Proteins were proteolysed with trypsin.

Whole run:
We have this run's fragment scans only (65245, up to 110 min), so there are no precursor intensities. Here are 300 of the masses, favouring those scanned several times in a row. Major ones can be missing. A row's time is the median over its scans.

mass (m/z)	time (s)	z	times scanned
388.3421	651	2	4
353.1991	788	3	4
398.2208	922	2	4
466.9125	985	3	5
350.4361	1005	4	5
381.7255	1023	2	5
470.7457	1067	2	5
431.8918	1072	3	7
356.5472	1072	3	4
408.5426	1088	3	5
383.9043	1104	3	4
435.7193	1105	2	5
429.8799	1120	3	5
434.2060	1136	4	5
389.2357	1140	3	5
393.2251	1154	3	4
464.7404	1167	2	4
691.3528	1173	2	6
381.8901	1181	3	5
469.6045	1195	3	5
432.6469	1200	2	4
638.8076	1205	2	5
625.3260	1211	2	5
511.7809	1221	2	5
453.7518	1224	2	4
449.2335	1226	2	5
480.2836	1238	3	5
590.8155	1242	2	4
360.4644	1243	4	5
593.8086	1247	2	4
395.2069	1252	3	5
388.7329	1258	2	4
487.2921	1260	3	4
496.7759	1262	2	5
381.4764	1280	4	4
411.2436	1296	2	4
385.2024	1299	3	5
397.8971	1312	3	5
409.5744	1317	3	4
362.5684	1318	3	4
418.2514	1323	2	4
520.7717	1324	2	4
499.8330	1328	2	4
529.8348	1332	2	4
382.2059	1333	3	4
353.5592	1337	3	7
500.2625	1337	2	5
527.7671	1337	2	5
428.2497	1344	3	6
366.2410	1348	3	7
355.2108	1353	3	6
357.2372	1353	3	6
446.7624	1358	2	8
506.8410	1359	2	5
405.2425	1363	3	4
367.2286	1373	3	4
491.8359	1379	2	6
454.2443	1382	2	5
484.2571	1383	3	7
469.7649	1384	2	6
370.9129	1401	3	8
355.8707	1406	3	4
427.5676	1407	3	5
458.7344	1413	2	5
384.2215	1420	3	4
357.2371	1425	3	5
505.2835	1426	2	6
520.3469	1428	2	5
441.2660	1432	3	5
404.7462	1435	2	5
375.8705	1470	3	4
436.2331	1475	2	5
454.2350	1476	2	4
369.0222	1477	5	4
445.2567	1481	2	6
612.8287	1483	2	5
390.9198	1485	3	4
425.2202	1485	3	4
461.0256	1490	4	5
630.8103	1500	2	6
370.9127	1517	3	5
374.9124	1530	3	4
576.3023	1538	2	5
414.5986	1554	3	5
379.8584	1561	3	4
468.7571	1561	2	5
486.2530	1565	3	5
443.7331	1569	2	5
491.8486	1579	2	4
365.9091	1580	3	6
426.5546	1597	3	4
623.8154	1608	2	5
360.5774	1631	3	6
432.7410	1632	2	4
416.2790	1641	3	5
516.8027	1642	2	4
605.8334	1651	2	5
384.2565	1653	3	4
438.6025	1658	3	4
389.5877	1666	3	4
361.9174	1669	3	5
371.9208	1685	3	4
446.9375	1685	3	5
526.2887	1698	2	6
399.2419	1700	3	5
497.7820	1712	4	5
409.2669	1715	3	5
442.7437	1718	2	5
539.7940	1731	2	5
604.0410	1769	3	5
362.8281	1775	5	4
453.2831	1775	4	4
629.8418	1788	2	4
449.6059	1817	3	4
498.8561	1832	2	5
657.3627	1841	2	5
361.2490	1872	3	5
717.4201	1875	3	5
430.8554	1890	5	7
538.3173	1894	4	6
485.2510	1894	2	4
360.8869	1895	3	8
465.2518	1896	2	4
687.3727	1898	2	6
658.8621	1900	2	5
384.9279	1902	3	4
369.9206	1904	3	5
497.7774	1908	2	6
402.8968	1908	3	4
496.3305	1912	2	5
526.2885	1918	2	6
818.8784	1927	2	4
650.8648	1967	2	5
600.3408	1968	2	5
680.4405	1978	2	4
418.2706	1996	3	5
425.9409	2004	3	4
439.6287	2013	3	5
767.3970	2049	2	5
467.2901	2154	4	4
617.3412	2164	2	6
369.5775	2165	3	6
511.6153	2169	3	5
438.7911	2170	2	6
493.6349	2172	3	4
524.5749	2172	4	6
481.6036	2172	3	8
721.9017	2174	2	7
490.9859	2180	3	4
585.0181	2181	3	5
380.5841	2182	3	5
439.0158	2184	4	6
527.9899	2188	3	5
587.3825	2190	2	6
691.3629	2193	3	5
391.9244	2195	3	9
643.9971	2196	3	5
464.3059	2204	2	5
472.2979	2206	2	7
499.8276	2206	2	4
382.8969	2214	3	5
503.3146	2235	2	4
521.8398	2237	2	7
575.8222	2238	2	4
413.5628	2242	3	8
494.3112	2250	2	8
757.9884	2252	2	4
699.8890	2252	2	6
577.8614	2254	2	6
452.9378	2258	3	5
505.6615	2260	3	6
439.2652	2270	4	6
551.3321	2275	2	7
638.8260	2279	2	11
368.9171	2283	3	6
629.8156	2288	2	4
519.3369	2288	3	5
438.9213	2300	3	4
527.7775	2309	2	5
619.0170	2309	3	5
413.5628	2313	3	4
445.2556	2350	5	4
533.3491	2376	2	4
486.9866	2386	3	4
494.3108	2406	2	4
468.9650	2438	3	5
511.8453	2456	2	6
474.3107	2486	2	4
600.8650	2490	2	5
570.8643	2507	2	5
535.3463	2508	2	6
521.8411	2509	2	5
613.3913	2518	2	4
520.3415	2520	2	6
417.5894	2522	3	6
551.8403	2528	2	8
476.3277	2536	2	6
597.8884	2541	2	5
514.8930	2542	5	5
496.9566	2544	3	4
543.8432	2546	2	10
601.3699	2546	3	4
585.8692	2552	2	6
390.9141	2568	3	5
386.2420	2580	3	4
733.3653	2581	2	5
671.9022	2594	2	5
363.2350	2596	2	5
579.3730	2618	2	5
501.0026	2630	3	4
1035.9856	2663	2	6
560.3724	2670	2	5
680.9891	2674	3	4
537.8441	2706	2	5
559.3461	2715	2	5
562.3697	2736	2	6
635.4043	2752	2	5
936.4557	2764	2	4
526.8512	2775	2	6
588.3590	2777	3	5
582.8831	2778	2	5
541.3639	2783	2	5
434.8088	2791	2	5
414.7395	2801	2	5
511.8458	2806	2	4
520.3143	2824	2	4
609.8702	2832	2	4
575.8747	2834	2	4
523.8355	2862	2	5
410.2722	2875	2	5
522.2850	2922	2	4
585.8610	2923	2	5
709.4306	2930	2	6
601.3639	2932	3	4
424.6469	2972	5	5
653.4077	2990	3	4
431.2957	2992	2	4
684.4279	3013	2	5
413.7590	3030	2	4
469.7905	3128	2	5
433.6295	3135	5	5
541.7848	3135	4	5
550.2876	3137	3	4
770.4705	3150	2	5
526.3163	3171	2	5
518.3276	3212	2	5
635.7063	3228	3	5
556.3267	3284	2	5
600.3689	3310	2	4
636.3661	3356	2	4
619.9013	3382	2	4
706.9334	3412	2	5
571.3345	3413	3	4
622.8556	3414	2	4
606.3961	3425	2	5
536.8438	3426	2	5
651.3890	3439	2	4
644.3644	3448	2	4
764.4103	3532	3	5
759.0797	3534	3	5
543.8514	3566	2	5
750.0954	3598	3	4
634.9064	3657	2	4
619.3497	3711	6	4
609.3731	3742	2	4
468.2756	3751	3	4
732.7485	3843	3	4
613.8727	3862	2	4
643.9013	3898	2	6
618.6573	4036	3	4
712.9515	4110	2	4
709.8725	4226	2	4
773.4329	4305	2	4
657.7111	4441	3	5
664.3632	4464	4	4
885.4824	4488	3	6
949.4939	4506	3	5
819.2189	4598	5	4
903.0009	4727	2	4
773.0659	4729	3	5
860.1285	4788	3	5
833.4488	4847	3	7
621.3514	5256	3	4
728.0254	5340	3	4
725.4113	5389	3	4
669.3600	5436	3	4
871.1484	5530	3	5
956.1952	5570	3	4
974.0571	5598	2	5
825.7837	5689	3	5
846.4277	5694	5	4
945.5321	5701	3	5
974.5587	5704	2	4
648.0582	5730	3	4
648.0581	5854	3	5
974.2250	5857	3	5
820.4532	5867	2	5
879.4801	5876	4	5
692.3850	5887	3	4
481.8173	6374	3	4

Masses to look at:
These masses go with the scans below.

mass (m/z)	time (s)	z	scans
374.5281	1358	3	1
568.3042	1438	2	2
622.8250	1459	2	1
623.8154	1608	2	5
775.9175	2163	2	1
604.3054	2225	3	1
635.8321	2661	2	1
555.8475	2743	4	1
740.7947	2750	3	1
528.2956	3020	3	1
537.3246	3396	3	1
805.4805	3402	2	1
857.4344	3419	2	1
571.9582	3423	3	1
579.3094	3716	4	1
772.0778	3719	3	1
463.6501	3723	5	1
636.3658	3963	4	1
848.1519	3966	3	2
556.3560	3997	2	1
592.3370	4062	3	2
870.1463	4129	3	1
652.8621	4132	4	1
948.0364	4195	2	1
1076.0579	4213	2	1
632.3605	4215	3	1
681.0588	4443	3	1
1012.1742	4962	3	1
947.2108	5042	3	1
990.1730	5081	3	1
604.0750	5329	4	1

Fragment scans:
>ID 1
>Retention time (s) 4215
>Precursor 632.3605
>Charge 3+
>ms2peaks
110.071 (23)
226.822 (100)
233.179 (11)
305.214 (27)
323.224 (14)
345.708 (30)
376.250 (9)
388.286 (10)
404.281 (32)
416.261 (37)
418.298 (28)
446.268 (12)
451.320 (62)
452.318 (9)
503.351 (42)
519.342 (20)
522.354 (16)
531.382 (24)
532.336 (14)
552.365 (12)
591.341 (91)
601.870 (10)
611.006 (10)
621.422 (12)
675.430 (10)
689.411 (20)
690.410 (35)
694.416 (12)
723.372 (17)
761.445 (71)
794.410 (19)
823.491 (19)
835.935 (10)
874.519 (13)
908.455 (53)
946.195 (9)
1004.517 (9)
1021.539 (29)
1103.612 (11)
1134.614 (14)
Matches: {"[TMTpro]-ASQVAILNANYIASR": 0.99}
Assigned peaks: 305.214 [intact tag] | 376.250 [b1+] | 446.268 [y4+] | 591.341 [b3+] | 690.410 [b4+] | 723.372 [y6+] | 761.445 [b5+] | 794.410 [y7+] | 874.519 [b6+] | 908.455 [y8+] | 1004.517 [y9-NH3+] | 1021.539 [y9+] | 1134.614 [y10+]

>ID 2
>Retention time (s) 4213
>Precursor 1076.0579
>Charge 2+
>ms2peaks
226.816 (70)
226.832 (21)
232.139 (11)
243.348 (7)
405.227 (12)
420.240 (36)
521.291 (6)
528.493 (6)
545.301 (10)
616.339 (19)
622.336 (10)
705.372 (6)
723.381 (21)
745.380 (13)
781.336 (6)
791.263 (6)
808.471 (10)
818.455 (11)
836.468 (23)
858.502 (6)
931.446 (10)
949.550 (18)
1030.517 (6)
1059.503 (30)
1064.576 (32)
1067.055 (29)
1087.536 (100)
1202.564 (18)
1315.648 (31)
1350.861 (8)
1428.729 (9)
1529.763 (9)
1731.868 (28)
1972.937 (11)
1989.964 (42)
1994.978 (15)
Matches: {"[TMTpro]-DTTTIIDGVGEEAAIQ[Deamidated]GR": 0.95}
Assigned peaks: 232.139 [y2+] | 420.240 [b1+] | 521.291 [b2+] | 545.301 [y5+] | 616.339 [y6+] | 622.336 [b3+] | 705.372 [b4-H2O+] | 723.381 [b4+] | 745.380 [y7+] | 808.471 [a5+] | 818.455 [b5-H2O+] | 836.468 [b5+] | 931.446 [y9+] | 949.550 [b6+] | 1030.517 [y10+] | 1064.576 [b7+] | 1067.055 [parent-H2O++] | 1087.536 [y11+] | 1202.564 [y12+] | 1315.648 [y13+] | 1428.729 [y14+] | 1529.763 [y15+] | 1731.868 [y17+]

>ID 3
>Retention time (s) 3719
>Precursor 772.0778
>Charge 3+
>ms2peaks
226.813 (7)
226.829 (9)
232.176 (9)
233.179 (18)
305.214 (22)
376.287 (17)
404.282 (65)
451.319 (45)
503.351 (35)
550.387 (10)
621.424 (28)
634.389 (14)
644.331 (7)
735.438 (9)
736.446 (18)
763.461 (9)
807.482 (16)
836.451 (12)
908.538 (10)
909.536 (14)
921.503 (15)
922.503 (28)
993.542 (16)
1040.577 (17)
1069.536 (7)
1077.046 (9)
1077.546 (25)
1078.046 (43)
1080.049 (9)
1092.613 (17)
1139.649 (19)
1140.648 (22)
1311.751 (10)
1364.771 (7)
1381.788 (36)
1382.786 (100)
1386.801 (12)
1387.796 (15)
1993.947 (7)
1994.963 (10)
Matches: {"[TMTpro]-HSDWQRPTFAFEGK[TMTpro]": 0.60}
Assigned peaks: 305.214 [intact tag] | 451.319 [y1+] | 644.331 [b3+]
Looks chimeric with: [TMTpro]-VVMTADAVK[TMTpro] (2+, m/z 771.46): 503.351 [b2+] | 550.387 [y2+] | 621.424 [y3+] | 634.389 [b3+] | 735.438 [b4+] | 908.538 [y6+] | 921.503 [b6+]

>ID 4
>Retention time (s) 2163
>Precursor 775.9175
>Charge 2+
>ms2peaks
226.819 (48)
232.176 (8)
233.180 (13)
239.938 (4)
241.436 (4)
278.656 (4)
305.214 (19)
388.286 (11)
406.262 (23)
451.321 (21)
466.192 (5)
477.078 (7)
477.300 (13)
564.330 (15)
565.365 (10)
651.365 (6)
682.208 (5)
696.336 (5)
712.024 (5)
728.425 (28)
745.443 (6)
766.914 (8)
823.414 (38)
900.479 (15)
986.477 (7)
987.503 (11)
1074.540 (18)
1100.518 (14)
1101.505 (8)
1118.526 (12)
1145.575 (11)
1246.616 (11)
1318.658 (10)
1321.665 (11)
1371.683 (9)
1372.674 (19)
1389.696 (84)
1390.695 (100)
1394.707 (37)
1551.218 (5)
Matches: {"[TMTpro]-TASSGDYNK[TMTpro]": 0.99}
Assigned peaks: 305.214 [intact tag] | 406.262 [b1+] | 451.321 [y1+] | 477.300 [b2+] | 564.330 [b3+] | 565.365 [y2+] | 651.365 [b4+] | 728.425 [y3+] | 766.914 [parent-H2O++] | 823.414 [b6+] | 900.479 [y5+] | 986.477 [b7+] | 987.503 [y6+] | 1074.540 [y7+] | 1100.518 [b8+] | 1145.575 [y8+]

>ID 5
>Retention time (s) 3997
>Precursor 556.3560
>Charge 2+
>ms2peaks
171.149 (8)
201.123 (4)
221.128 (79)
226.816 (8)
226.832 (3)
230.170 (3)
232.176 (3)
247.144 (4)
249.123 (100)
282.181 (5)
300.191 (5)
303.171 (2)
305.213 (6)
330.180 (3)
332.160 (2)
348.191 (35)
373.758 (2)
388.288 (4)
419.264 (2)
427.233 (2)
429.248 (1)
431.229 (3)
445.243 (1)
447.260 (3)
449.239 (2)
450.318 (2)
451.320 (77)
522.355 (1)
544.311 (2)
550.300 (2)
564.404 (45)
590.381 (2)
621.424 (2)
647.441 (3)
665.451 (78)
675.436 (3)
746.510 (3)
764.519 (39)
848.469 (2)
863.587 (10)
Matches: not identified

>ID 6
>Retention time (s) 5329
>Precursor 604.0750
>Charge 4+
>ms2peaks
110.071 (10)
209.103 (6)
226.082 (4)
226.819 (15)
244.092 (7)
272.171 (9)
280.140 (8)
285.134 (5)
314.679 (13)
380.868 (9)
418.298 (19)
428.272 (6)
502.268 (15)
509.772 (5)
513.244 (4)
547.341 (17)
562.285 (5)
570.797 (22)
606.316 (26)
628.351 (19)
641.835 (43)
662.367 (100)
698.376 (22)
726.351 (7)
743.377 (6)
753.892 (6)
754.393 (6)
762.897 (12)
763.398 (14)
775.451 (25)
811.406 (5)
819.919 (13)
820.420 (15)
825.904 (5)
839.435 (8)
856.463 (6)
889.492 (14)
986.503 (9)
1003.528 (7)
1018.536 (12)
Matches: {"[TMTpro]-LEDINELAAHFLDAERPR": 0.99}
Assigned peaks: 110.071 [Imm-H] | 209.103 [internal AH] | 226.082 [internal NE-H2O] | 244.092 [internal NE] | 272.171 [y2+] | 280.140 [internal AAH] | 285.134 [internal HF] | 314.679 [y5++] | 380.868 [y9+++] | 418.298 [b1+] | 428.272 [y3+] | 502.268 [y8++] | 513.244 [internal HFLD] | 547.341 [b2+] | 562.285 [y9-NH3++] | 570.797 [y9++] | 606.316 [y10++] | 628.351 [y5+] | 641.835 [y11++] | 662.367 [b3+] | 698.376 [y12++] | 726.351 [y6-NH3+] | 743.377 [y6+] | 753.892 [y13-H2O++] | 754.393 [y13-H2O++ isotope] | 762.897 [y13++] | 763.398 [y13++ isotope] | 775.451 [b4+] | 811.406 [y14-NH3++] | 819.919 [y14++] | 820.420 [y14++ isotope] | 839.435 [y7-NH3+] | 856.463 [y7+] | 889.492 [b5+] | 986.503 [y8-NH3+] | 1003.528 [y8+] | 1018.536 [b6+]

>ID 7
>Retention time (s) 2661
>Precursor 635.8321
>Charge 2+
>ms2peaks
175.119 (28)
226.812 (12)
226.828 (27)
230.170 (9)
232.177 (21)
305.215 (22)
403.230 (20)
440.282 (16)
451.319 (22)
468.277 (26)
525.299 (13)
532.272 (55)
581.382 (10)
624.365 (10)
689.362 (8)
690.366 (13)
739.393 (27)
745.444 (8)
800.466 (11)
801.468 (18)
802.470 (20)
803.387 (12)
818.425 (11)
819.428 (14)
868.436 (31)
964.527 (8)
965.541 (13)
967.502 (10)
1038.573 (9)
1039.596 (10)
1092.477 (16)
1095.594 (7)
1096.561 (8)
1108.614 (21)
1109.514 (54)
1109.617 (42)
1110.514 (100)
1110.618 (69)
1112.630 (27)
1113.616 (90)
Matches: {"[TMTpro]-YGVDEVER": 0.99}
Assigned peaks: 175.119 [y1+] | 305.215 [intact tag] | 403.230 [y3+] | 440.282 [a1+] | 468.277 [b1+] | 525.299 [b2+] | 532.272 [y4+] | 624.365 [b3+] | 739.393 [b4+] | 803.387 [y7+] | 868.436 [b5+] | 967.502 [b6+]

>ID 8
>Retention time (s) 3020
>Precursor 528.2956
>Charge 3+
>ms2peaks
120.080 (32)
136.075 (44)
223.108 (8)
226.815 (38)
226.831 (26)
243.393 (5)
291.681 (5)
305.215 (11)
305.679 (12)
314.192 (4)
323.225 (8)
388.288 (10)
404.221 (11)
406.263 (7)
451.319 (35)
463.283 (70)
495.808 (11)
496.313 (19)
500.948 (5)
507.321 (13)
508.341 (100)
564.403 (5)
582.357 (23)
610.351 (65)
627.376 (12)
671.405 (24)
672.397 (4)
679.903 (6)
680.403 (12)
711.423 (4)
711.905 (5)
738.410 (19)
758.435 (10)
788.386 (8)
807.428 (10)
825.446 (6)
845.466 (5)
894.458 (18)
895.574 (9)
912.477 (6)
Matches: {"[TMTpro]-TGFQSSYGK[TMTpro]": 0.99}
Assigned peaks: 120.080 [Imm-F] | 136.075 [Imm-Y] | 305.215 [intact tag] | 406.263 [b1+] | 451.319 [y1+] | 463.283 [b2+] | 508.341 [y2+] | 582.357 [a3+] | 610.351 [b3+] | 671.405 [y3+] | 738.410 [b4+] | 758.435 [y4+] | 807.428 [b5-H2O+] | 825.446 [b5+] | 845.466 [y5+] | 894.458 [b6-H2O+] | 912.477 [b6+]

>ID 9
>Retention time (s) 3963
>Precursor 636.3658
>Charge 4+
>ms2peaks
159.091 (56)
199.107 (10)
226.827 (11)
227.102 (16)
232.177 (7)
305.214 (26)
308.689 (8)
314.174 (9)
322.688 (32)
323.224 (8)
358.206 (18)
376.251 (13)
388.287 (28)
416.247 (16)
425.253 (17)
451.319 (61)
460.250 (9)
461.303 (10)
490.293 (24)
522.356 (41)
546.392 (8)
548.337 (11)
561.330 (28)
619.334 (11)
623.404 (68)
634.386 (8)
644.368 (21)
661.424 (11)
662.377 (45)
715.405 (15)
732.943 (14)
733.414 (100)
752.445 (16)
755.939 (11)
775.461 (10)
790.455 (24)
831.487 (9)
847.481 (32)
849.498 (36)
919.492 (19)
Matches: {"[TMTpro]-ANATAWLK[TMTpro]DNPETAK[TMTpro]": 0.99}
Assigned peaks: 159.091 [Imm-W] | 199.107 [internal PE-CO] | 227.102 [internal PE] | 305.214 [intact tag] | 376.251 [b1+] | 416.247 [y5-H2O++] | 425.253 [y5++] | 451.319 [y1+] | 490.293 [b2+] | 522.356 [y2+] | 546.392 [internal LK[TMTpro]] | 548.337 [internal K[TMTpro]D] | 561.330 [b3+] | 623.404 [y3+] | 634.386 [a4+] | 644.368 [b4-H2O+] | 661.424 [internal LK[TMTpro]D] | 662.377 [b4+] | 715.405 [b5-H2O+] | 732.943 [b8++] | 733.414 [b5+] | 752.445 [y4+] | 755.939 [y8++] | 775.461 [internal LK[TMTpro]DN] | 790.455 [b9++] | 831.487 [y5-H2O+] | 847.481 [b10++] | 849.498 [y5+] | 919.492 [b6+]

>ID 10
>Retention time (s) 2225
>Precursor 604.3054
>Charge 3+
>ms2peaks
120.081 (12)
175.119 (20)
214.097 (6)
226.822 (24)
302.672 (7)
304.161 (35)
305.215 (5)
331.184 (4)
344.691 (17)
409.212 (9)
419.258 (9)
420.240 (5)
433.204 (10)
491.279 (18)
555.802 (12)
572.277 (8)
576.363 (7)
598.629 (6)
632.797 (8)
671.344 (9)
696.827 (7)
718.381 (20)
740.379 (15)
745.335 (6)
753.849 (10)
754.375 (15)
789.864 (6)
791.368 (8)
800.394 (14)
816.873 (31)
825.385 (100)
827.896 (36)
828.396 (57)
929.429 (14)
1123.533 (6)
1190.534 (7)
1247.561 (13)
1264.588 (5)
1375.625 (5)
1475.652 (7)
Matches: {"[TMTpro]-NQGGGFEEVREER": 0.99}
Assigned peaks: 120.081 [Imm-F] | 175.119 [y1+] | 304.161 [y2+] | 305.215 [intact tag] | 344.691 [y5++] | 409.212 [y6++] | 419.258 [b1+] | 433.204 [y3+] | 572.277 [y4-NH3+] | 598.629 [parent-NH3+++] | 632.797 [y11++] | 671.344 [y5-NH3+] | 696.827 [y12++] | 718.381 [b5+] | 754.375 [b11++] | 800.394 [y6-NH3+] | 929.429 [y7-NH3+] | 1123.533 [b8+] | 1190.534 [y10-NH3+] | 1247.561 [y11-NH3+] | 1264.588 [y11+] | 1375.625 [y12-NH3+]

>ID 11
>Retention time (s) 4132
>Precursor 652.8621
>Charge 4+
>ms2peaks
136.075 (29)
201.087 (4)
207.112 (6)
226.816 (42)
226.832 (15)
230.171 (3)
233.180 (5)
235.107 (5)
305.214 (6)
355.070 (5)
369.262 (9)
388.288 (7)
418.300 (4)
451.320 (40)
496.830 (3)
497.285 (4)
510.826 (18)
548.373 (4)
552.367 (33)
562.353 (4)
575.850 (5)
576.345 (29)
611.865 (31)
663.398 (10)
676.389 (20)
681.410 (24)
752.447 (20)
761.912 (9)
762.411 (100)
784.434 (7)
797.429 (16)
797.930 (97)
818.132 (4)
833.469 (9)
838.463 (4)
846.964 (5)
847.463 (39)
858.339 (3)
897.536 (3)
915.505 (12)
Matches: {"[TMTpro]-K[TMTpro]PWMAEGDAVYAETK[TMTpro]": 0.99}
Assigned peaks: 136.075 [Imm-Y] | 201.087 [internal AE] | 207.112 [internal YA-CO] | 235.107 [internal YA] | 305.214 [intact tag] | 369.262 [b1++] | 451.320 [y1+] | 510.826 [b3++] | 552.367 [y2+] | 576.345 [b4++] | 611.865 [b5++] | 663.398 [y3-H2O+] | 676.389 [b6++] | 681.410 [y3+] | 752.447 [y4+] | 762.411 [b8++] | 797.930 [b9++] | 838.463 [b10-H2O++] | 847.463 [b10++] | 915.505 [y5+]

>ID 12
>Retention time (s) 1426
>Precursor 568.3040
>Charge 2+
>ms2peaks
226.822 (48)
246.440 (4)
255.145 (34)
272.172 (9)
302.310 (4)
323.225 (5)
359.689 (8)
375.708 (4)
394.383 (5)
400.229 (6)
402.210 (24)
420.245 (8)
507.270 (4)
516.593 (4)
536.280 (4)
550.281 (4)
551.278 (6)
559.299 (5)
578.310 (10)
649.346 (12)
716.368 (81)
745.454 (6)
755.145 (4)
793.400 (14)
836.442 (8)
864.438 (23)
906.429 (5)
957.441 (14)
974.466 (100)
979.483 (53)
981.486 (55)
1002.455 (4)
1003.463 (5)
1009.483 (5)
Matches: {"[TMTpro]-DSAASGAPR": 0.99}
Assigned peaks: 255.145 [y2-NH3+] | 272.172 [y2+] | 400.229 [y4+] | 420.245 [b1+] | 507.270 [b2+] | 559.299 [parent-H2O++] | 578.310 [b3+] | 649.346 [b4+] | 716.368 [y8+] | 793.400 [b6+] | 836.442 [a7+] | 864.438 [b7+]

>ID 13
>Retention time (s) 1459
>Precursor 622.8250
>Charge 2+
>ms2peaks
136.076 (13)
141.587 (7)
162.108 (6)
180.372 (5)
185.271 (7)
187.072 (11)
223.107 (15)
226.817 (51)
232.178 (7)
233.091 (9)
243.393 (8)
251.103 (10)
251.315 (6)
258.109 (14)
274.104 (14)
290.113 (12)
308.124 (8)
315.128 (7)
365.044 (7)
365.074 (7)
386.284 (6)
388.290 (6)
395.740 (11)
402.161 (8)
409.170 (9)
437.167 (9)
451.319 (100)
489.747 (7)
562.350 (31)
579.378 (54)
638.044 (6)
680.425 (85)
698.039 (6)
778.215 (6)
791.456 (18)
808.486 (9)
Matches: {"YSGEQTQK[TMTpro]": 0.99}
Assigned peaks: 136.076 [Imm-Y] | 187.072 [internal GE] | 223.107 [a2+] | 233.091 [b2-H2O+] | 251.103 [b2+] | 258.109 [internal EQ] | 274.104 [internal SGE] | 290.113 [b3-H2O+] | 308.124 [b3+] | 315.128 [internal GEQ] | 395.740 [y4-H2O++] | 402.161 [internal SGEQ] | 409.170 [a4+] | 437.167 [b4+] | 451.319 [y1+] | 562.350 [y2-NH3+] | 579.378 [y2+] | 680.425 [y3+] | 791.456 [y4-NH3+] | 808.486 [y4+]

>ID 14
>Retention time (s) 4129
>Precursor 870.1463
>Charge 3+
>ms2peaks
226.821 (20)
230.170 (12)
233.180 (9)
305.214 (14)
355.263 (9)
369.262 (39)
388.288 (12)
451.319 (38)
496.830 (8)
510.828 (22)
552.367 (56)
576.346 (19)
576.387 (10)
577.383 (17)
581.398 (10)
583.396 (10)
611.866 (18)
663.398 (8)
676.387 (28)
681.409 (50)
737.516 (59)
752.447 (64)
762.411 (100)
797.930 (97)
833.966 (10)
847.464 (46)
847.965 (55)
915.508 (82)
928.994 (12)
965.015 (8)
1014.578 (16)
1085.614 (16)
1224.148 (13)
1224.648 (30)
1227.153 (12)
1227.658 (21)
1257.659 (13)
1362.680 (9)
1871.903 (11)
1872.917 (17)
Same neutral mass as scan 11, at another charge and at about the same time. Shared peaks include scan 11's b8++, b9++, b10++, y1+, y2+, y3+, y4+ and y5+.
Matches: {"[TMTpro]-K[TMTpro]PWMAEGDAVYAETK[TMTpro]": 0.99}
Assigned peaks: 305.214 [intact tag] | 369.262 [b1++] | 451.319 [y1+] | 510.828 [b3++] | 552.367 [y2+] | 576.346 [b4++] | 611.866 [b5++] | 663.398 [y3-H2O+] | 676.387 [b6++] | 681.409 [y3+] | 737.516 [b1+] | 752.447 [y4+] | 762.411 [b8++] | 797.930 [b9++] | 847.464 [b10++] | 847.965 [b10++ isotope] | 915.508 [y5+] | 928.994 [b11++] | 1014.578 [y6+] | 1085.614 [y7+] | 1257.659 [y9+] | 1871.903 [y14+] | 1872.917 [y14+ isotope]

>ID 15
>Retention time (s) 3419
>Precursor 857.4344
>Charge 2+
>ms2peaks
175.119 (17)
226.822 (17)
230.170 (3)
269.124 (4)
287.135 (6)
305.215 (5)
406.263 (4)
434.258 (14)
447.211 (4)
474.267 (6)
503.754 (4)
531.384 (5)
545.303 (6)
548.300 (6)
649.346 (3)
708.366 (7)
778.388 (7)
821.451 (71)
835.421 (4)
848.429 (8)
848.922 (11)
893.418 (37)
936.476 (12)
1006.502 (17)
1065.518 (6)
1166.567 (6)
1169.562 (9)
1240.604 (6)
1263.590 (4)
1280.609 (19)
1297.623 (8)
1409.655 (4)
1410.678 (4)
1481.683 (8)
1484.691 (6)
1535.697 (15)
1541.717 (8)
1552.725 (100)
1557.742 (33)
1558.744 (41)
Matches: {"[TMTpro]-ENTEDLYAGIER": 0.99}
Assigned peaks: 175.119 [y1+] | 287.135 [y2-NH3+] | 305.215 [intact tag] | 406.263 [a1+] | 434.258 [b1+] | 474.267 [y4+] | 545.303 [y5+] | 548.300 [b2+] | 649.346 [b3+] | 708.366 [y6+] | 778.388 [b4+] | 821.451 [y7+] | 848.429 [parent-H2O++] | 848.922 [parent-NH3++] | 893.418 [b5+] | 936.476 [y8+] | 1006.502 [b6+] | 1065.518 [y9+] | 1166.567 [y10+] | 1169.562 [b7+] | 1240.604 [b8+] | 1263.590 [y11-NH3+] | 1280.609 [y11+] | 1297.623 [b9+]

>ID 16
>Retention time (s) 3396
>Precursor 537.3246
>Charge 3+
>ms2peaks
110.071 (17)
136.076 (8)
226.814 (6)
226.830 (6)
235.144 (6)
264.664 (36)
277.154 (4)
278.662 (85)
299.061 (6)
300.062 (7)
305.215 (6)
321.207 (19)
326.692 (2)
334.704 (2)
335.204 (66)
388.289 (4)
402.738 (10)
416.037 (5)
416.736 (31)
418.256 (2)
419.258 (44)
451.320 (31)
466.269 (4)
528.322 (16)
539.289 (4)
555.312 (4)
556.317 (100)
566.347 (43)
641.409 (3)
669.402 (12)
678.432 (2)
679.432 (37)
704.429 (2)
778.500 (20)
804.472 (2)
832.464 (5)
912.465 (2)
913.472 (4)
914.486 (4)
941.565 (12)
Matches: {"[TMTpro]-NHLYVIDK[TMTpro]": 0.99}
Assigned peaks: 110.071 [Imm-H] | 136.076 [Imm-Y] | 277.154 [internal LY] | 278.662 [b2++] | 305.215 [intact tag] | 326.692 [b3-NH3++] | 335.204 [b3++] | 416.736 [b4++] | 419.258 [b1+] | 451.320 [y1+] | 466.269 [b5++] | 528.322 [a2+] | 539.289 [b2-NH3+] | 556.317 [b2+] | 566.347 [y2+] | 641.409 [a3+] | 669.402 [b3+] | 679.432 [y3+] | 778.500 [y4+] | 804.472 [a4+] | 832.464 [b4+] | 941.565 [y5+]

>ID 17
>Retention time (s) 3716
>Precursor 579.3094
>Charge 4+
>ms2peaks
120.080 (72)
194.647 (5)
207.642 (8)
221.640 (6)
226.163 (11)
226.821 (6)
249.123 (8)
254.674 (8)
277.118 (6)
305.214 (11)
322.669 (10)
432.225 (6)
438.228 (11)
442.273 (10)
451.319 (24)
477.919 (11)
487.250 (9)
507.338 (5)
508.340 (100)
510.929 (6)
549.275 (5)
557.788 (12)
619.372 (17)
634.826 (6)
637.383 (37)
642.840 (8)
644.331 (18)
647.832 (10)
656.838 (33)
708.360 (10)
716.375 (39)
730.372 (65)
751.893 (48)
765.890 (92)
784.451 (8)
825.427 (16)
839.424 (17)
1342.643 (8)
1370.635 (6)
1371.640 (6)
Matches: {"[TMTpro]-HSDWQRPTFAFEGK[TMTpro]": 0.99}
Assigned peaks: 120.080 [Imm-F] | 221.640 [b1++] | 226.163 [y1++] | 249.123 [internal TF] | 254.674 [y2++] | 277.118 [internal FE] | 305.214 [intact tag] | 322.669 [b3++] | 438.228 [b8+++] | 442.273 [b1+] | 451.319 [y1+] | 487.250 [b9+++] | 508.340 [y2+] | 510.929 [b10+++] | 549.275 [b6-NH3++] | 557.788 [b6++] | 619.372 [y3-H2O+] | 637.383 [y3+] | 644.331 [b3+] | 647.832 [b8-H2O++] | 656.838 [b8++] | 730.372 [b9++] | 765.890 [b10++] | 784.451 [y4+] | 839.424 [b11++]

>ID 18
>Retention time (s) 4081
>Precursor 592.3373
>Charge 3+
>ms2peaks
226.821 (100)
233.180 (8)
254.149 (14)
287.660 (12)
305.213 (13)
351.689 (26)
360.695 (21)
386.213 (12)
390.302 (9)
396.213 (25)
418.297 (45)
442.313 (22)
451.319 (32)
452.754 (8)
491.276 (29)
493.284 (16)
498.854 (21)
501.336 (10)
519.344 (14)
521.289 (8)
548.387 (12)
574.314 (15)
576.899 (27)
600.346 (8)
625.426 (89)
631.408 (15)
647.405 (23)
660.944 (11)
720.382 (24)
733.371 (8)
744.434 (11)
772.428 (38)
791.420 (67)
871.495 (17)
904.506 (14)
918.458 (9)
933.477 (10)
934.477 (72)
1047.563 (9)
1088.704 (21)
Matches: {"[TMTpro]-GETQALVTATLGT[Dehydrated]AR": 0.75, "[TMTpro]-GETQALVTAT[Dehydrated]LGTAR": 0.10}
Too few site-determining ions to place the modification firmly.
Assigned peaks (best match): 254.149 [internal LGT[Dehydrated]] | 305.213 [intact tag] | 386.213 [y4+] | 491.276 [b2+] | 574.314 [b3-H2O+] | 600.346 [y6+] | 720.382 [b4+] | 772.428 [y8+] | 791.420 [b5+] | 871.495 [y9+] | 904.506 [b6+]

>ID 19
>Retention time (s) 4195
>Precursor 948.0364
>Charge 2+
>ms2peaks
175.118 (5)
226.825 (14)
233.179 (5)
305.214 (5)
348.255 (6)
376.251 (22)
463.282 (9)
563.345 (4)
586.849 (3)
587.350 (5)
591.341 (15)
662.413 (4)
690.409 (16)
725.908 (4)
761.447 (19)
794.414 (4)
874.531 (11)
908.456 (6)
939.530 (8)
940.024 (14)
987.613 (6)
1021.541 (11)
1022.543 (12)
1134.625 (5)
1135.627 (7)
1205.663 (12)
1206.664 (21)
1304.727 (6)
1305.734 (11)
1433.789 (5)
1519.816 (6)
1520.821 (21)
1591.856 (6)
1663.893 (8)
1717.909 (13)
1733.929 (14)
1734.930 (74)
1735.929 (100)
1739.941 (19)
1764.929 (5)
Same neutral mass as scan 1, in a different charge state and at about the same time. The peaks in common include that scan's b3+, b4+, b5+, b6+, y7+, y8+, y9+ and y10+.
Matches: {"[TMTpro]-ASQVAILNANYIASR": 0.99}
Assigned peaks: 175.118 [y1+] | 305.214 [intact tag] | 348.255 [a1+] | 376.251 [b1+] | 463.282 [b2+] | 563.345 [a3+] | 591.341 [b3+] | 662.413 [a4+] | 690.409 [b4+] | 761.447 [b5+] | 794.414 [y7+] | 874.531 [b6+] | 908.456 [y8+] | 939.530 [parent-NH3++] | 940.024 [parent-NH3++ isotope] | 987.613 [b7+] | 1021.541 [y9+] | 1022.543 [y9+ isotope] | 1134.625 [y10+] | 1205.663 [y11+] | 1304.727 [y12+] | 1519.816 [y14+]

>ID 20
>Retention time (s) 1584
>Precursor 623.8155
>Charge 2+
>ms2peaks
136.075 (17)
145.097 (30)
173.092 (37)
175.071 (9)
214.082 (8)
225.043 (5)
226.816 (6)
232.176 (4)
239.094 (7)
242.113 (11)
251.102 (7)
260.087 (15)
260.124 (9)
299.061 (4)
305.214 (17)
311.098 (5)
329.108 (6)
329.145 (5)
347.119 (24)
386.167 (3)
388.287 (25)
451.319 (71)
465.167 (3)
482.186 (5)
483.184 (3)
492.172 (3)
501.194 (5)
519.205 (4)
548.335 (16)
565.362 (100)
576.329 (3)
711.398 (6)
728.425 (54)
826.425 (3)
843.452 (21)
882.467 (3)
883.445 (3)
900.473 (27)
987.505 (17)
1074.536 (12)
Compared with scan 4, the neutral mass is about 304.20 Da lighter. Recurring here: that scan's y1+, y2+, y3+, y5+, y6+ and y7+. Moved by the same mass: scan 4's b2+ to 173.092, b3+ to 260.124, b6+ to 519.205.
Matches: {"TASSGDYNK[TMTpro]": 0.99}
Assigned peaks: 136.075 [Imm-Y] | 145.097 [a2+] | 173.092 [b2+] | 175.071 [internal SS] | 242.113 [b3-H2O+] | 260.087 [internal SGD] | 260.124 [b3+] | 305.214 [intact tag] | 329.145 [b4-H2O+] | 347.119 [internal SSGD] | 386.167 [b5-H2O+] | 451.319 [y1+] | 501.194 [b6-H2O+] | 519.205 [b6+] | 548.335 [y2-NH3+] | 565.362 [y2+] | 711.398 [y3-NH3+] | 728.425 [y3+] | 826.425 [y4-NH3+] | 843.452 [y4+] | 882.467 [y5-H2O+] | 883.445 [y5-NH3+] | 900.473 [y5+] | 987.505 [y6+] | 1074.536 [y7+]

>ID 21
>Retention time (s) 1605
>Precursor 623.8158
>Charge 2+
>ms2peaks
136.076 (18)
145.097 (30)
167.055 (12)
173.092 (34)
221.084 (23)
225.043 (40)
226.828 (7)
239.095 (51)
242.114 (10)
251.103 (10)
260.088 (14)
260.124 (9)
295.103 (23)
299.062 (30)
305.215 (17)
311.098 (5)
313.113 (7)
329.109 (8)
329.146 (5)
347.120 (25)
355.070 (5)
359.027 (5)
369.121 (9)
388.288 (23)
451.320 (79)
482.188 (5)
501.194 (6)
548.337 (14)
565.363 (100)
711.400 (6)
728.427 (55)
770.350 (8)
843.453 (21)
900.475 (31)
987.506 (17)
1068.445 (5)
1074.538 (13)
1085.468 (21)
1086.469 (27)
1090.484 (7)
Same precursor as scan 20 and at about the same time. Shared peaks include scan 20's b3+, y1+, y2+, y3+, y4+, y5+, y6+ and y7+.
Matches: {"TASSGDYNK[TMTpro]": 0.99}
Assigned peaks: 136.076 [Imm-Y] | 145.097 [a2+] | 173.092 [b2+] | 242.114 [b3-H2O+] | 260.088 [internal SGD] | 260.124 [b3+] | 305.215 [intact tag] | 329.146 [b4-H2O+] | 347.120 [internal SSGD] | 451.320 [y1+] | 501.194 [b6-H2O+] | 548.337 [y2-NH3+] | 565.363 [y2+] | 711.400 [y3-NH3+] | 728.427 [y3+] | 843.453 [y4+] | 900.475 [y5+] | 987.506 [y6+] | 1074.538 [y7+]

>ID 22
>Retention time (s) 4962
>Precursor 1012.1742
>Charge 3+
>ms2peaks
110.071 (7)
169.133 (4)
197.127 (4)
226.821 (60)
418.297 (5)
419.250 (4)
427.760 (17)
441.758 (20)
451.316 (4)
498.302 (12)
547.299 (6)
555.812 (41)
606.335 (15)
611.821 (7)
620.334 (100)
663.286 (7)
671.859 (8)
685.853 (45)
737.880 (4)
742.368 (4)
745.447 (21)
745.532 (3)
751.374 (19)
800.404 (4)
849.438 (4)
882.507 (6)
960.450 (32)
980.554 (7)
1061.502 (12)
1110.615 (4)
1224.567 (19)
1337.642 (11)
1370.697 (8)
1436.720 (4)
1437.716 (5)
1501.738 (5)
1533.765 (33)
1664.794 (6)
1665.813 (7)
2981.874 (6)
Matches: {"[TMTpro]-LVNNHLDEMMPVIYTPTVGAAC[Carbamidomethyl]ER": 0.99}
Assigned peaks: 110.071 [Imm-H] | 169.133 [internal PV-CO] | 197.127 [internal PV] | 418.297 [b1+] | 441.758 [b5++] | 498.302 [b6++] | 547.299 [b7-NH3++] | 555.812 [b7++] | 611.821 [b8-NH3++] | 620.334 [b8++] | 663.286 [y6+] | 685.853 [b9++] | 742.368 [b10-H2O++] | 745.447 [b4+] | 751.374 [b10++] | 849.438 [b12++] | 882.507 [b5+] | 960.450 [y9+] | 1061.502 [y10+] | 1110.615 [b7+] | 1224.567 [y11+] | 1337.642 [y12+] | 1370.697 [b9+] | 1436.720 [y13+] | 1437.716 [y13+ isotope] | 1501.738 [b10+] | 1533.765 [y14+] | 1664.794 [y15+]

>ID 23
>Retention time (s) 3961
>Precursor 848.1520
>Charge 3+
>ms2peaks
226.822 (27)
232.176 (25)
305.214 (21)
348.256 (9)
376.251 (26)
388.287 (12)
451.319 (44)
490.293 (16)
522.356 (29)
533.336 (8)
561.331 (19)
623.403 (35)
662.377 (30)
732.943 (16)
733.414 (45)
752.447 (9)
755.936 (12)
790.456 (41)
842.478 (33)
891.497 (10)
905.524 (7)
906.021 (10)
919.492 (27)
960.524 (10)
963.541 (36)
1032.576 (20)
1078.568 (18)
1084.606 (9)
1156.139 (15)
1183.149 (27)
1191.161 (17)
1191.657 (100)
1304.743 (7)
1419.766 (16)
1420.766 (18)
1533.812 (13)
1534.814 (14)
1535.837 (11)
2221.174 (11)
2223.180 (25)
The same neutral mass as scan 9, at another charge and at about the same time. Recurring here: scan 9's b6+, b8++, b9++, y1+, y2+, y3+, y4+ and y8++.
Matches: {"[TMTpro]-ANATAWLK[TMTpro]DNPETAK[TMTpro]": 0.98}
Assigned peaks: 305.214 [intact tag] | 348.256 [a1+] | 376.251 [b1+] | 451.319 [y1+] | 490.293 [b2+] | 522.356 [y2+] | 533.336 [a3+] | 561.331 [b3+] | 623.403 [y3+] | 662.377 [b4+] | 732.943 [b8++] | 733.414 [b5+] | 752.447 [y4+] | 755.936 [y8++] | 790.456 [b9++] | 842.478 [parent-NH3+++] | 891.497 [a6+] | 905.524 [y10++] | 906.021 [y10++ isotope] | 919.492 [b6+] | 960.524 [b12++] | 963.541 [y6+] | 1032.576 [b7+] | 1078.568 [y7+]

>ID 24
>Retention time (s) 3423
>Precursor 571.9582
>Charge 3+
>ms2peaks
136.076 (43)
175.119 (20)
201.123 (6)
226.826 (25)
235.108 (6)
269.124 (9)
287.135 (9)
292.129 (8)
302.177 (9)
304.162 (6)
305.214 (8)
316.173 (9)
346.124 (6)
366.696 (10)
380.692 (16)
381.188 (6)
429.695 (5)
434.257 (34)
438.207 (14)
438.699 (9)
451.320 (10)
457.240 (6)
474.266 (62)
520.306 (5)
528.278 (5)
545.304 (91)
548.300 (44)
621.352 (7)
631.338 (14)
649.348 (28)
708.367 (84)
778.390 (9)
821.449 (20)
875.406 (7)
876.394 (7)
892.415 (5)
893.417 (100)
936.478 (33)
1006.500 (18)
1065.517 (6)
Same neutral mass as scan 15, in a different charge state and at about the same time. The peaks in common include that scan's b6+, y1+, y4+, y5+, y6+, y7+, y8+ and y9+.
Matches: {"[TMTpro]-ENTEDLYAGIER": 0.99}
Assigned peaks: 136.076 [Imm-Y] | 175.119 [y1+] | 235.108 [internal YA] | 287.135 [y2-NH3+] | 292.129 [internal YAG] | 304.162 [y2+] | 305.214 [intact tag] | 346.124 [internal TED] | 434.257 [b1+] | 457.240 [y4-NH3+] | 474.266 [y4+] | 520.306 [a2+] | 528.278 [y5-NH3+] | 545.304 [y5+] | 548.300 [b2+] | 621.352 [a3+] | 631.338 [b3-H2O+] | 649.348 [b3+] | 708.367 [y6+] | 778.390 [b4+] | 821.449 [y7+] | 875.406 [b5-H2O+] | 876.394 [b5-NH3+] | 893.417 [b5+] | 936.478 [y8+] | 1006.500 [b6+] | 1065.517 [y9+]

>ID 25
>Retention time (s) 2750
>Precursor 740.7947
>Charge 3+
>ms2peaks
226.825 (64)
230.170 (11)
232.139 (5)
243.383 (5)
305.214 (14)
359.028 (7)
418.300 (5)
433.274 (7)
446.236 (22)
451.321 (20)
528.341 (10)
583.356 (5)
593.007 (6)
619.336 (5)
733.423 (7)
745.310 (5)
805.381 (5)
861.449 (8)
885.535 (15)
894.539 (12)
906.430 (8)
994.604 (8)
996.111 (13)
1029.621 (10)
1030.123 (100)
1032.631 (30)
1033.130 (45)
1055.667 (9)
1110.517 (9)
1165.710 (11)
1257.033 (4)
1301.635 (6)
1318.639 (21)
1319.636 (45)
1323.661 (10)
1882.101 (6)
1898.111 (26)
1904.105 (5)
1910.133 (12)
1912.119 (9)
Matches: {"[TMTpro]-LK[TMTpro]AEDK[TMTpro]GDK[TMTpro]": 0.90}
Assigned peaks: 305.214 [intact tag] | 418.300 [b1+] | 451.321 [y1+] | 528.341 [y4++] | 583.356 [b5++] | 885.535 [b8++] | 1055.667 [y4+] | 1165.710 [b5+]

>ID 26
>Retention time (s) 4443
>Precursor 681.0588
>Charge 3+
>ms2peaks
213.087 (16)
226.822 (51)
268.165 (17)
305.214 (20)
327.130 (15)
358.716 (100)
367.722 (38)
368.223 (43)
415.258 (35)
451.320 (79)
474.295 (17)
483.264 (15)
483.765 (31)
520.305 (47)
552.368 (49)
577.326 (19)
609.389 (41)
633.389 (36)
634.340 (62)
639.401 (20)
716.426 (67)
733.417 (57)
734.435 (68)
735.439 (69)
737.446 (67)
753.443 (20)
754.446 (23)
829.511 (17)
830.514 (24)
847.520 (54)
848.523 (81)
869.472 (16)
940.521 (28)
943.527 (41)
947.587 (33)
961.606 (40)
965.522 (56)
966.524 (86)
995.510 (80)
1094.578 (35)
Matches: {"[TMTpro]-NSAGVFDVPIGAGTK[TMTpro]": 0.99}
Assigned peaks: 268.165 [internal PIG] | 305.214 [intact tag] | 451.320 [y1+] | 474.295 [y7++] | 552.368 [y2+] | 577.326 [b3+] | 609.389 [y3+] | 733.417 [b5+] | 737.446 [y5+] | 947.587 [y7+] | 995.510 [b7+] | 1094.578 [b8+]
Looks chimeric with: [TMTpro]-SQITIILPDNSTK[TMTpro] (3+, m/z 680.07): 520.305 [b2+] | 633.389 [b3+] | 639.401 [y3+] | 734.435 [b4+] | 753.443 [y4+] | 847.520 [b5+] | 965.522 [y6+]

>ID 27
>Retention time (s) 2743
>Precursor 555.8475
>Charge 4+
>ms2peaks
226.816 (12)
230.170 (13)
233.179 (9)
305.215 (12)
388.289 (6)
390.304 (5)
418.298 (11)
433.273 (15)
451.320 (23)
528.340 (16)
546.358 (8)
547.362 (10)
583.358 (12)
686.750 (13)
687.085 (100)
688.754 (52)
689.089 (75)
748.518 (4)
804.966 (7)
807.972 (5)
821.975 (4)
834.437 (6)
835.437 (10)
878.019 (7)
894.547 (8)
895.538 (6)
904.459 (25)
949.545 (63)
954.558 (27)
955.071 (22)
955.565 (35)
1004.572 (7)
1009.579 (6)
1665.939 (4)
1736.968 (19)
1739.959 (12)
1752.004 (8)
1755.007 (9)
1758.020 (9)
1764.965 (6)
The same neutral mass as scan 25, at another charge and at about the same time. The peaks in common include scan 25's b1+, b5++, y1+ and y4++.
Matches: {"[TMTpro]-LK[TMTpro]AEDK[TMTpro]GDK[TMTpro]": 0.90}
Assigned peaks: 305.215 [intact tag] | 390.304 [a1+] | 418.298 [b1+] | 451.320 [y1+] | 528.340 [y4++] | 583.358 [b5++]

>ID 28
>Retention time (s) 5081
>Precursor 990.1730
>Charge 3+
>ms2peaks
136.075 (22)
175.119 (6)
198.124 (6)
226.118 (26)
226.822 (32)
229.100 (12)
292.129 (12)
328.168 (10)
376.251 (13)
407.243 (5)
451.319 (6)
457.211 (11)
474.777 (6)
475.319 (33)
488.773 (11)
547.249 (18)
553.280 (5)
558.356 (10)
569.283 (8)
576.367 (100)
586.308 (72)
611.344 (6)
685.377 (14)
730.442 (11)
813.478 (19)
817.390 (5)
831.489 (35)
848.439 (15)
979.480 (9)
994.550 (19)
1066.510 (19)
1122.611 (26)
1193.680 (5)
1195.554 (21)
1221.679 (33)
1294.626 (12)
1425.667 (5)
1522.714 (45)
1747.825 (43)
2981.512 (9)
Matches: {"[TMTpro]-AVTPGTYQVPQPMVESMYVPQWR": 0.99}
Assigned peaks: 136.075 [Imm-Y] | 175.119 [y1+] | 198.124 [internal PQ-CO] | 226.118 [internal PQ] | 229.100 [internal PM] | 292.129 [internal YQ] | 328.168 [internal PMV] | 376.251 [b1+] | 457.211 [internal PMVE] | 475.319 [b2+] | 547.249 [internal PGTYQ] | 553.280 [internal PQPMV] | 558.356 [b3-H2O+] | 569.283 [y4-NH3+] | 576.367 [b3+] | 586.308 [y4+] | 685.377 [y5+] | 730.442 [b5+] | 813.478 [b6-H2O+] | 831.489 [b6+] | 848.439 [y6+] | 979.480 [y7+] | 994.550 [b7+] | 1066.510 [y8+] | 1122.611 [b8+] | 1193.680 [a9+] | 1195.554 [y9+] | 1221.679 [b9+] | 1294.626 [y10+] | 1425.667 [y11+] | 1522.714 [y12+] | 1747.825 [y14+]

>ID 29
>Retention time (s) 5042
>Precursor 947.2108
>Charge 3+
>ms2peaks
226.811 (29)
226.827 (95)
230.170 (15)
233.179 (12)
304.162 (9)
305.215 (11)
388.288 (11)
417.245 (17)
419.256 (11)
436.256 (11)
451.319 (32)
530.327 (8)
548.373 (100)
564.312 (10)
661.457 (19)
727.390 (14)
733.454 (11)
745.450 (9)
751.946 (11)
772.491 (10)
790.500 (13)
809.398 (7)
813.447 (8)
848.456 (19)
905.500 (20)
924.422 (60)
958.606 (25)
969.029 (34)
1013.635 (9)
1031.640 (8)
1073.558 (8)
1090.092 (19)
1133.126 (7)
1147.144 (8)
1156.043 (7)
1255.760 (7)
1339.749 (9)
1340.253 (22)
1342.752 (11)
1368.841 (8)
Matches: {"[TMTpro]-MGAMNDPK[TMTpro]LELQIELPK[TMTpro]": 0.99}
Assigned peaks: 305.215 [intact tag] | 436.256 [b1+] | 451.319 [y1+] | 548.373 [y2+] | 564.312 [b3+] | 661.457 [y3+] | 727.390 [b8++] | 772.491 [y4-H2O+] | 790.500 [y4+] | 809.398 [b5+] | 848.456 [b10++] | 924.422 [b6+] | 958.606 [y11++] | 969.029 [b12++] | 1013.635 [y6-H2O+] | 1031.640 [y6+] | 1090.092 [b14++] | 1255.760 [y8-H2O+] | 1368.841 [y9-H2O+]

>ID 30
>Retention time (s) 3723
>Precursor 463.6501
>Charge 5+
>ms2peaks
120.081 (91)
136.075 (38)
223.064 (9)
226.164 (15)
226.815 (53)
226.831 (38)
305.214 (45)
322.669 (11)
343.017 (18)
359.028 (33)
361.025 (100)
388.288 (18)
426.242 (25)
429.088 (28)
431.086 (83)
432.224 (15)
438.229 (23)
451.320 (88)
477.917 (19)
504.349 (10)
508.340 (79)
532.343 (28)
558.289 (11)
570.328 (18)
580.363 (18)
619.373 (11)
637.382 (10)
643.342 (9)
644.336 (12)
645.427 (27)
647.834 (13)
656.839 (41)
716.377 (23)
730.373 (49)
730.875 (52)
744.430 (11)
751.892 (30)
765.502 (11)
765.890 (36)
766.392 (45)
The same neutral mass as scan 17, at another charge and at about the same time. The peaks in common include that scan's b8++, b8+++, b9++, b10++, y1+, y1++, y2+ and y3+.
Matches: {"[TMTpro]-HSDWQRPTFAFEGK[TMTpro]": 0.99}
Assigned peaks: 120.081 [Imm-F] | 226.164 [y1++] | 305.214 [intact tag] | 322.669 [b3++] | 438.229 [b8+++] | 451.320 [y1+] | 508.340 [y2+] | 619.373 [y3-H2O+] | 637.382 [y3+] | 644.336 [b3+] | 647.834 [b8-H2O++] | 656.839 [b8++] | 730.373 [b9++] | 730.875 [b9++ isotope] | 765.890 [b10++] | 766.392 [b10++ isotope]

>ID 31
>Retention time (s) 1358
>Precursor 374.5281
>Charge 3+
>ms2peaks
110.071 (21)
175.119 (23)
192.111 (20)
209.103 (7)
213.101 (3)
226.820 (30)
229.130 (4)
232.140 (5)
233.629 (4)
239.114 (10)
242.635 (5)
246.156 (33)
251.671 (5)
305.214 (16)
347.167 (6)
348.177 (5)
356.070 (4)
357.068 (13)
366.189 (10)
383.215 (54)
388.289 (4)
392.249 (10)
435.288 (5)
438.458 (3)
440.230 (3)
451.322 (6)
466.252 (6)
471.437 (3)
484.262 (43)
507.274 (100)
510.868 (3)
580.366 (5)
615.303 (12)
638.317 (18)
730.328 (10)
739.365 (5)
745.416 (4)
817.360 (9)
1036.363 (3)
Matches: {"[TMTpro]-SDMTHAR": 0.99}
Assigned peaks: 110.071 [Imm-H] | 175.119 [y1+] | 192.111 [y3++] | 209.103 [internal HA] | 229.130 [y2-NH3+] | 233.629 [y4-H2O++] | 239.114 [internal TH] | 242.635 [y4++] | 246.156 [y2+] | 305.214 [intact tag] | 366.189 [y3-NH3+] | 383.215 [y3+] | 392.249 [b1+] | 466.252 [y4-H2O+] | 484.262 [y4+] | 507.274 [b2+] | 615.303 [y5+] | 638.317 [b3+] | 730.328 [y6+] | 739.365 [b4+]

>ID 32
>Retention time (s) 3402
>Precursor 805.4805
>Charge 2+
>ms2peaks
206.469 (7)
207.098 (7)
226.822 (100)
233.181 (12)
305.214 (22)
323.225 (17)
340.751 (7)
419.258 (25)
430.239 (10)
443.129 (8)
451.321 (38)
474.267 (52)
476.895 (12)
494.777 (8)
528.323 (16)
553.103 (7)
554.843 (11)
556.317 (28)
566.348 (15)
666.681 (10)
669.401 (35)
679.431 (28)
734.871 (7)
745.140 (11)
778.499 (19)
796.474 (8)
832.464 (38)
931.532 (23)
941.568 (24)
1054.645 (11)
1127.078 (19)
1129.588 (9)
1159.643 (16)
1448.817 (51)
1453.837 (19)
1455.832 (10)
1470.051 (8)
Same neutral mass as scan 16, in a different charge state and at about the same time. Shared peaks include that scan's b2+, b3+, b4+, y1+, y2+, y3+, y4+ and y5+.
Matches: {"[TMTpro]-NHLYVIDK[TMTpro]": 0.99}
Assigned peaks: 305.214 [intact tag] | 419.258 [b1+] | 451.321 [y1+] | 528.323 [a2+] | 556.317 [b2+] | 566.348 [y2+] | 669.401 [b3+] | 679.431 [y3+] | 778.499 [y4+] | 796.474 [parent-H2O++] | 832.464 [b4+] | 931.532 [b5+] | 941.568 [y5+] | 1054.645 [y6+] | 1159.643 [b7+]

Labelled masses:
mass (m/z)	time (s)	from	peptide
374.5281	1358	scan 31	[TMTpro]-SDMTHAR
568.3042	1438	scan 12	[TMTpro]-DSAASGAPR
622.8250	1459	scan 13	YSGEQTQK[TMTpro]
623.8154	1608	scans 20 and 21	TASSGDYNK[TMTpro]
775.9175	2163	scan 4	[TMTpro]-TASSGDYNK[TMTpro]
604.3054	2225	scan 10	[TMTpro]-NQGGGFEEVREER
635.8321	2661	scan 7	[TMTpro]-YGVDEVER
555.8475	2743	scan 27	[TMTpro]-LK[TMTpro]AEDK[TMTpro]GDK[TMTpro]
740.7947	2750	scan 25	[TMTpro]-LK[TMTpro]AEDK[TMTpro]GDK[TMTpro]
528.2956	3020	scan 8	[TMTpro]-TGFQSSYGK[TMTpro]
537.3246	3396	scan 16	[TMTpro]-NHLYVIDK[TMTpro]
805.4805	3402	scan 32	[TMTpro]-NHLYVIDK[TMTpro]
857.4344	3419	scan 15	[TMTpro]-ENTEDLYAGIER
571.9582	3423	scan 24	[TMTpro]-ENTEDLYAGIER
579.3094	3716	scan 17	[TMTpro]-HSDWQRPTFAFEGK[TMTpro]
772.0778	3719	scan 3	[TMTpro]-HSDWQRPTFAFEGK[TMTpro] (uncertain)
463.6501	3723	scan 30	[TMTpro]-HSDWQRPTFAFEGK[TMTpro]
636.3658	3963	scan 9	[TMTpro]-ANATAWLK[TMTpro]DNPETAK[TMTpro]
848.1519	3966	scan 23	[TMTpro]-ANATAWLK[TMTpro]DNPETAK[TMTpro]
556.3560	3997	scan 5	no label
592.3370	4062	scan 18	[TMTpro]-GETQALVTATLGT[Dehydrated]AR (site uncertain)
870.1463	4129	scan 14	[TMTpro]-K[TMTpro]PWMAEGDAVYAETK[TMTpro]
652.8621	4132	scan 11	[TMTpro]-K[TMTpro]PWMAEGDAVYAETK[TMTpro]
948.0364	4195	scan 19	[TMTpro]-ASQVAILNANYIASR
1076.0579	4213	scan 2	[TMTpro]-DTTTIIDGVGEEAAIQ[Deamidated]GR
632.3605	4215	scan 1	[TMTpro]-ASQVAILNANYIASR
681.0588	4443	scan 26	[TMTpro]-NSAGVFDVPIGAGTK[TMTpro]
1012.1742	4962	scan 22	[TMTpro]-LVNNHLDEMMPVIYTPTVGAAC[Carbamidomethyl]ER
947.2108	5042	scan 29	[TMTpro]-MGAMNDPK[TMTpro]LELQIELPK[TMTpro]
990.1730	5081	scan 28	[TMTpro]-AVTPGTYQVPQPMVESMYVPQWR
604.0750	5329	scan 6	[TMTpro]-LEDINELAAHFLDAERPR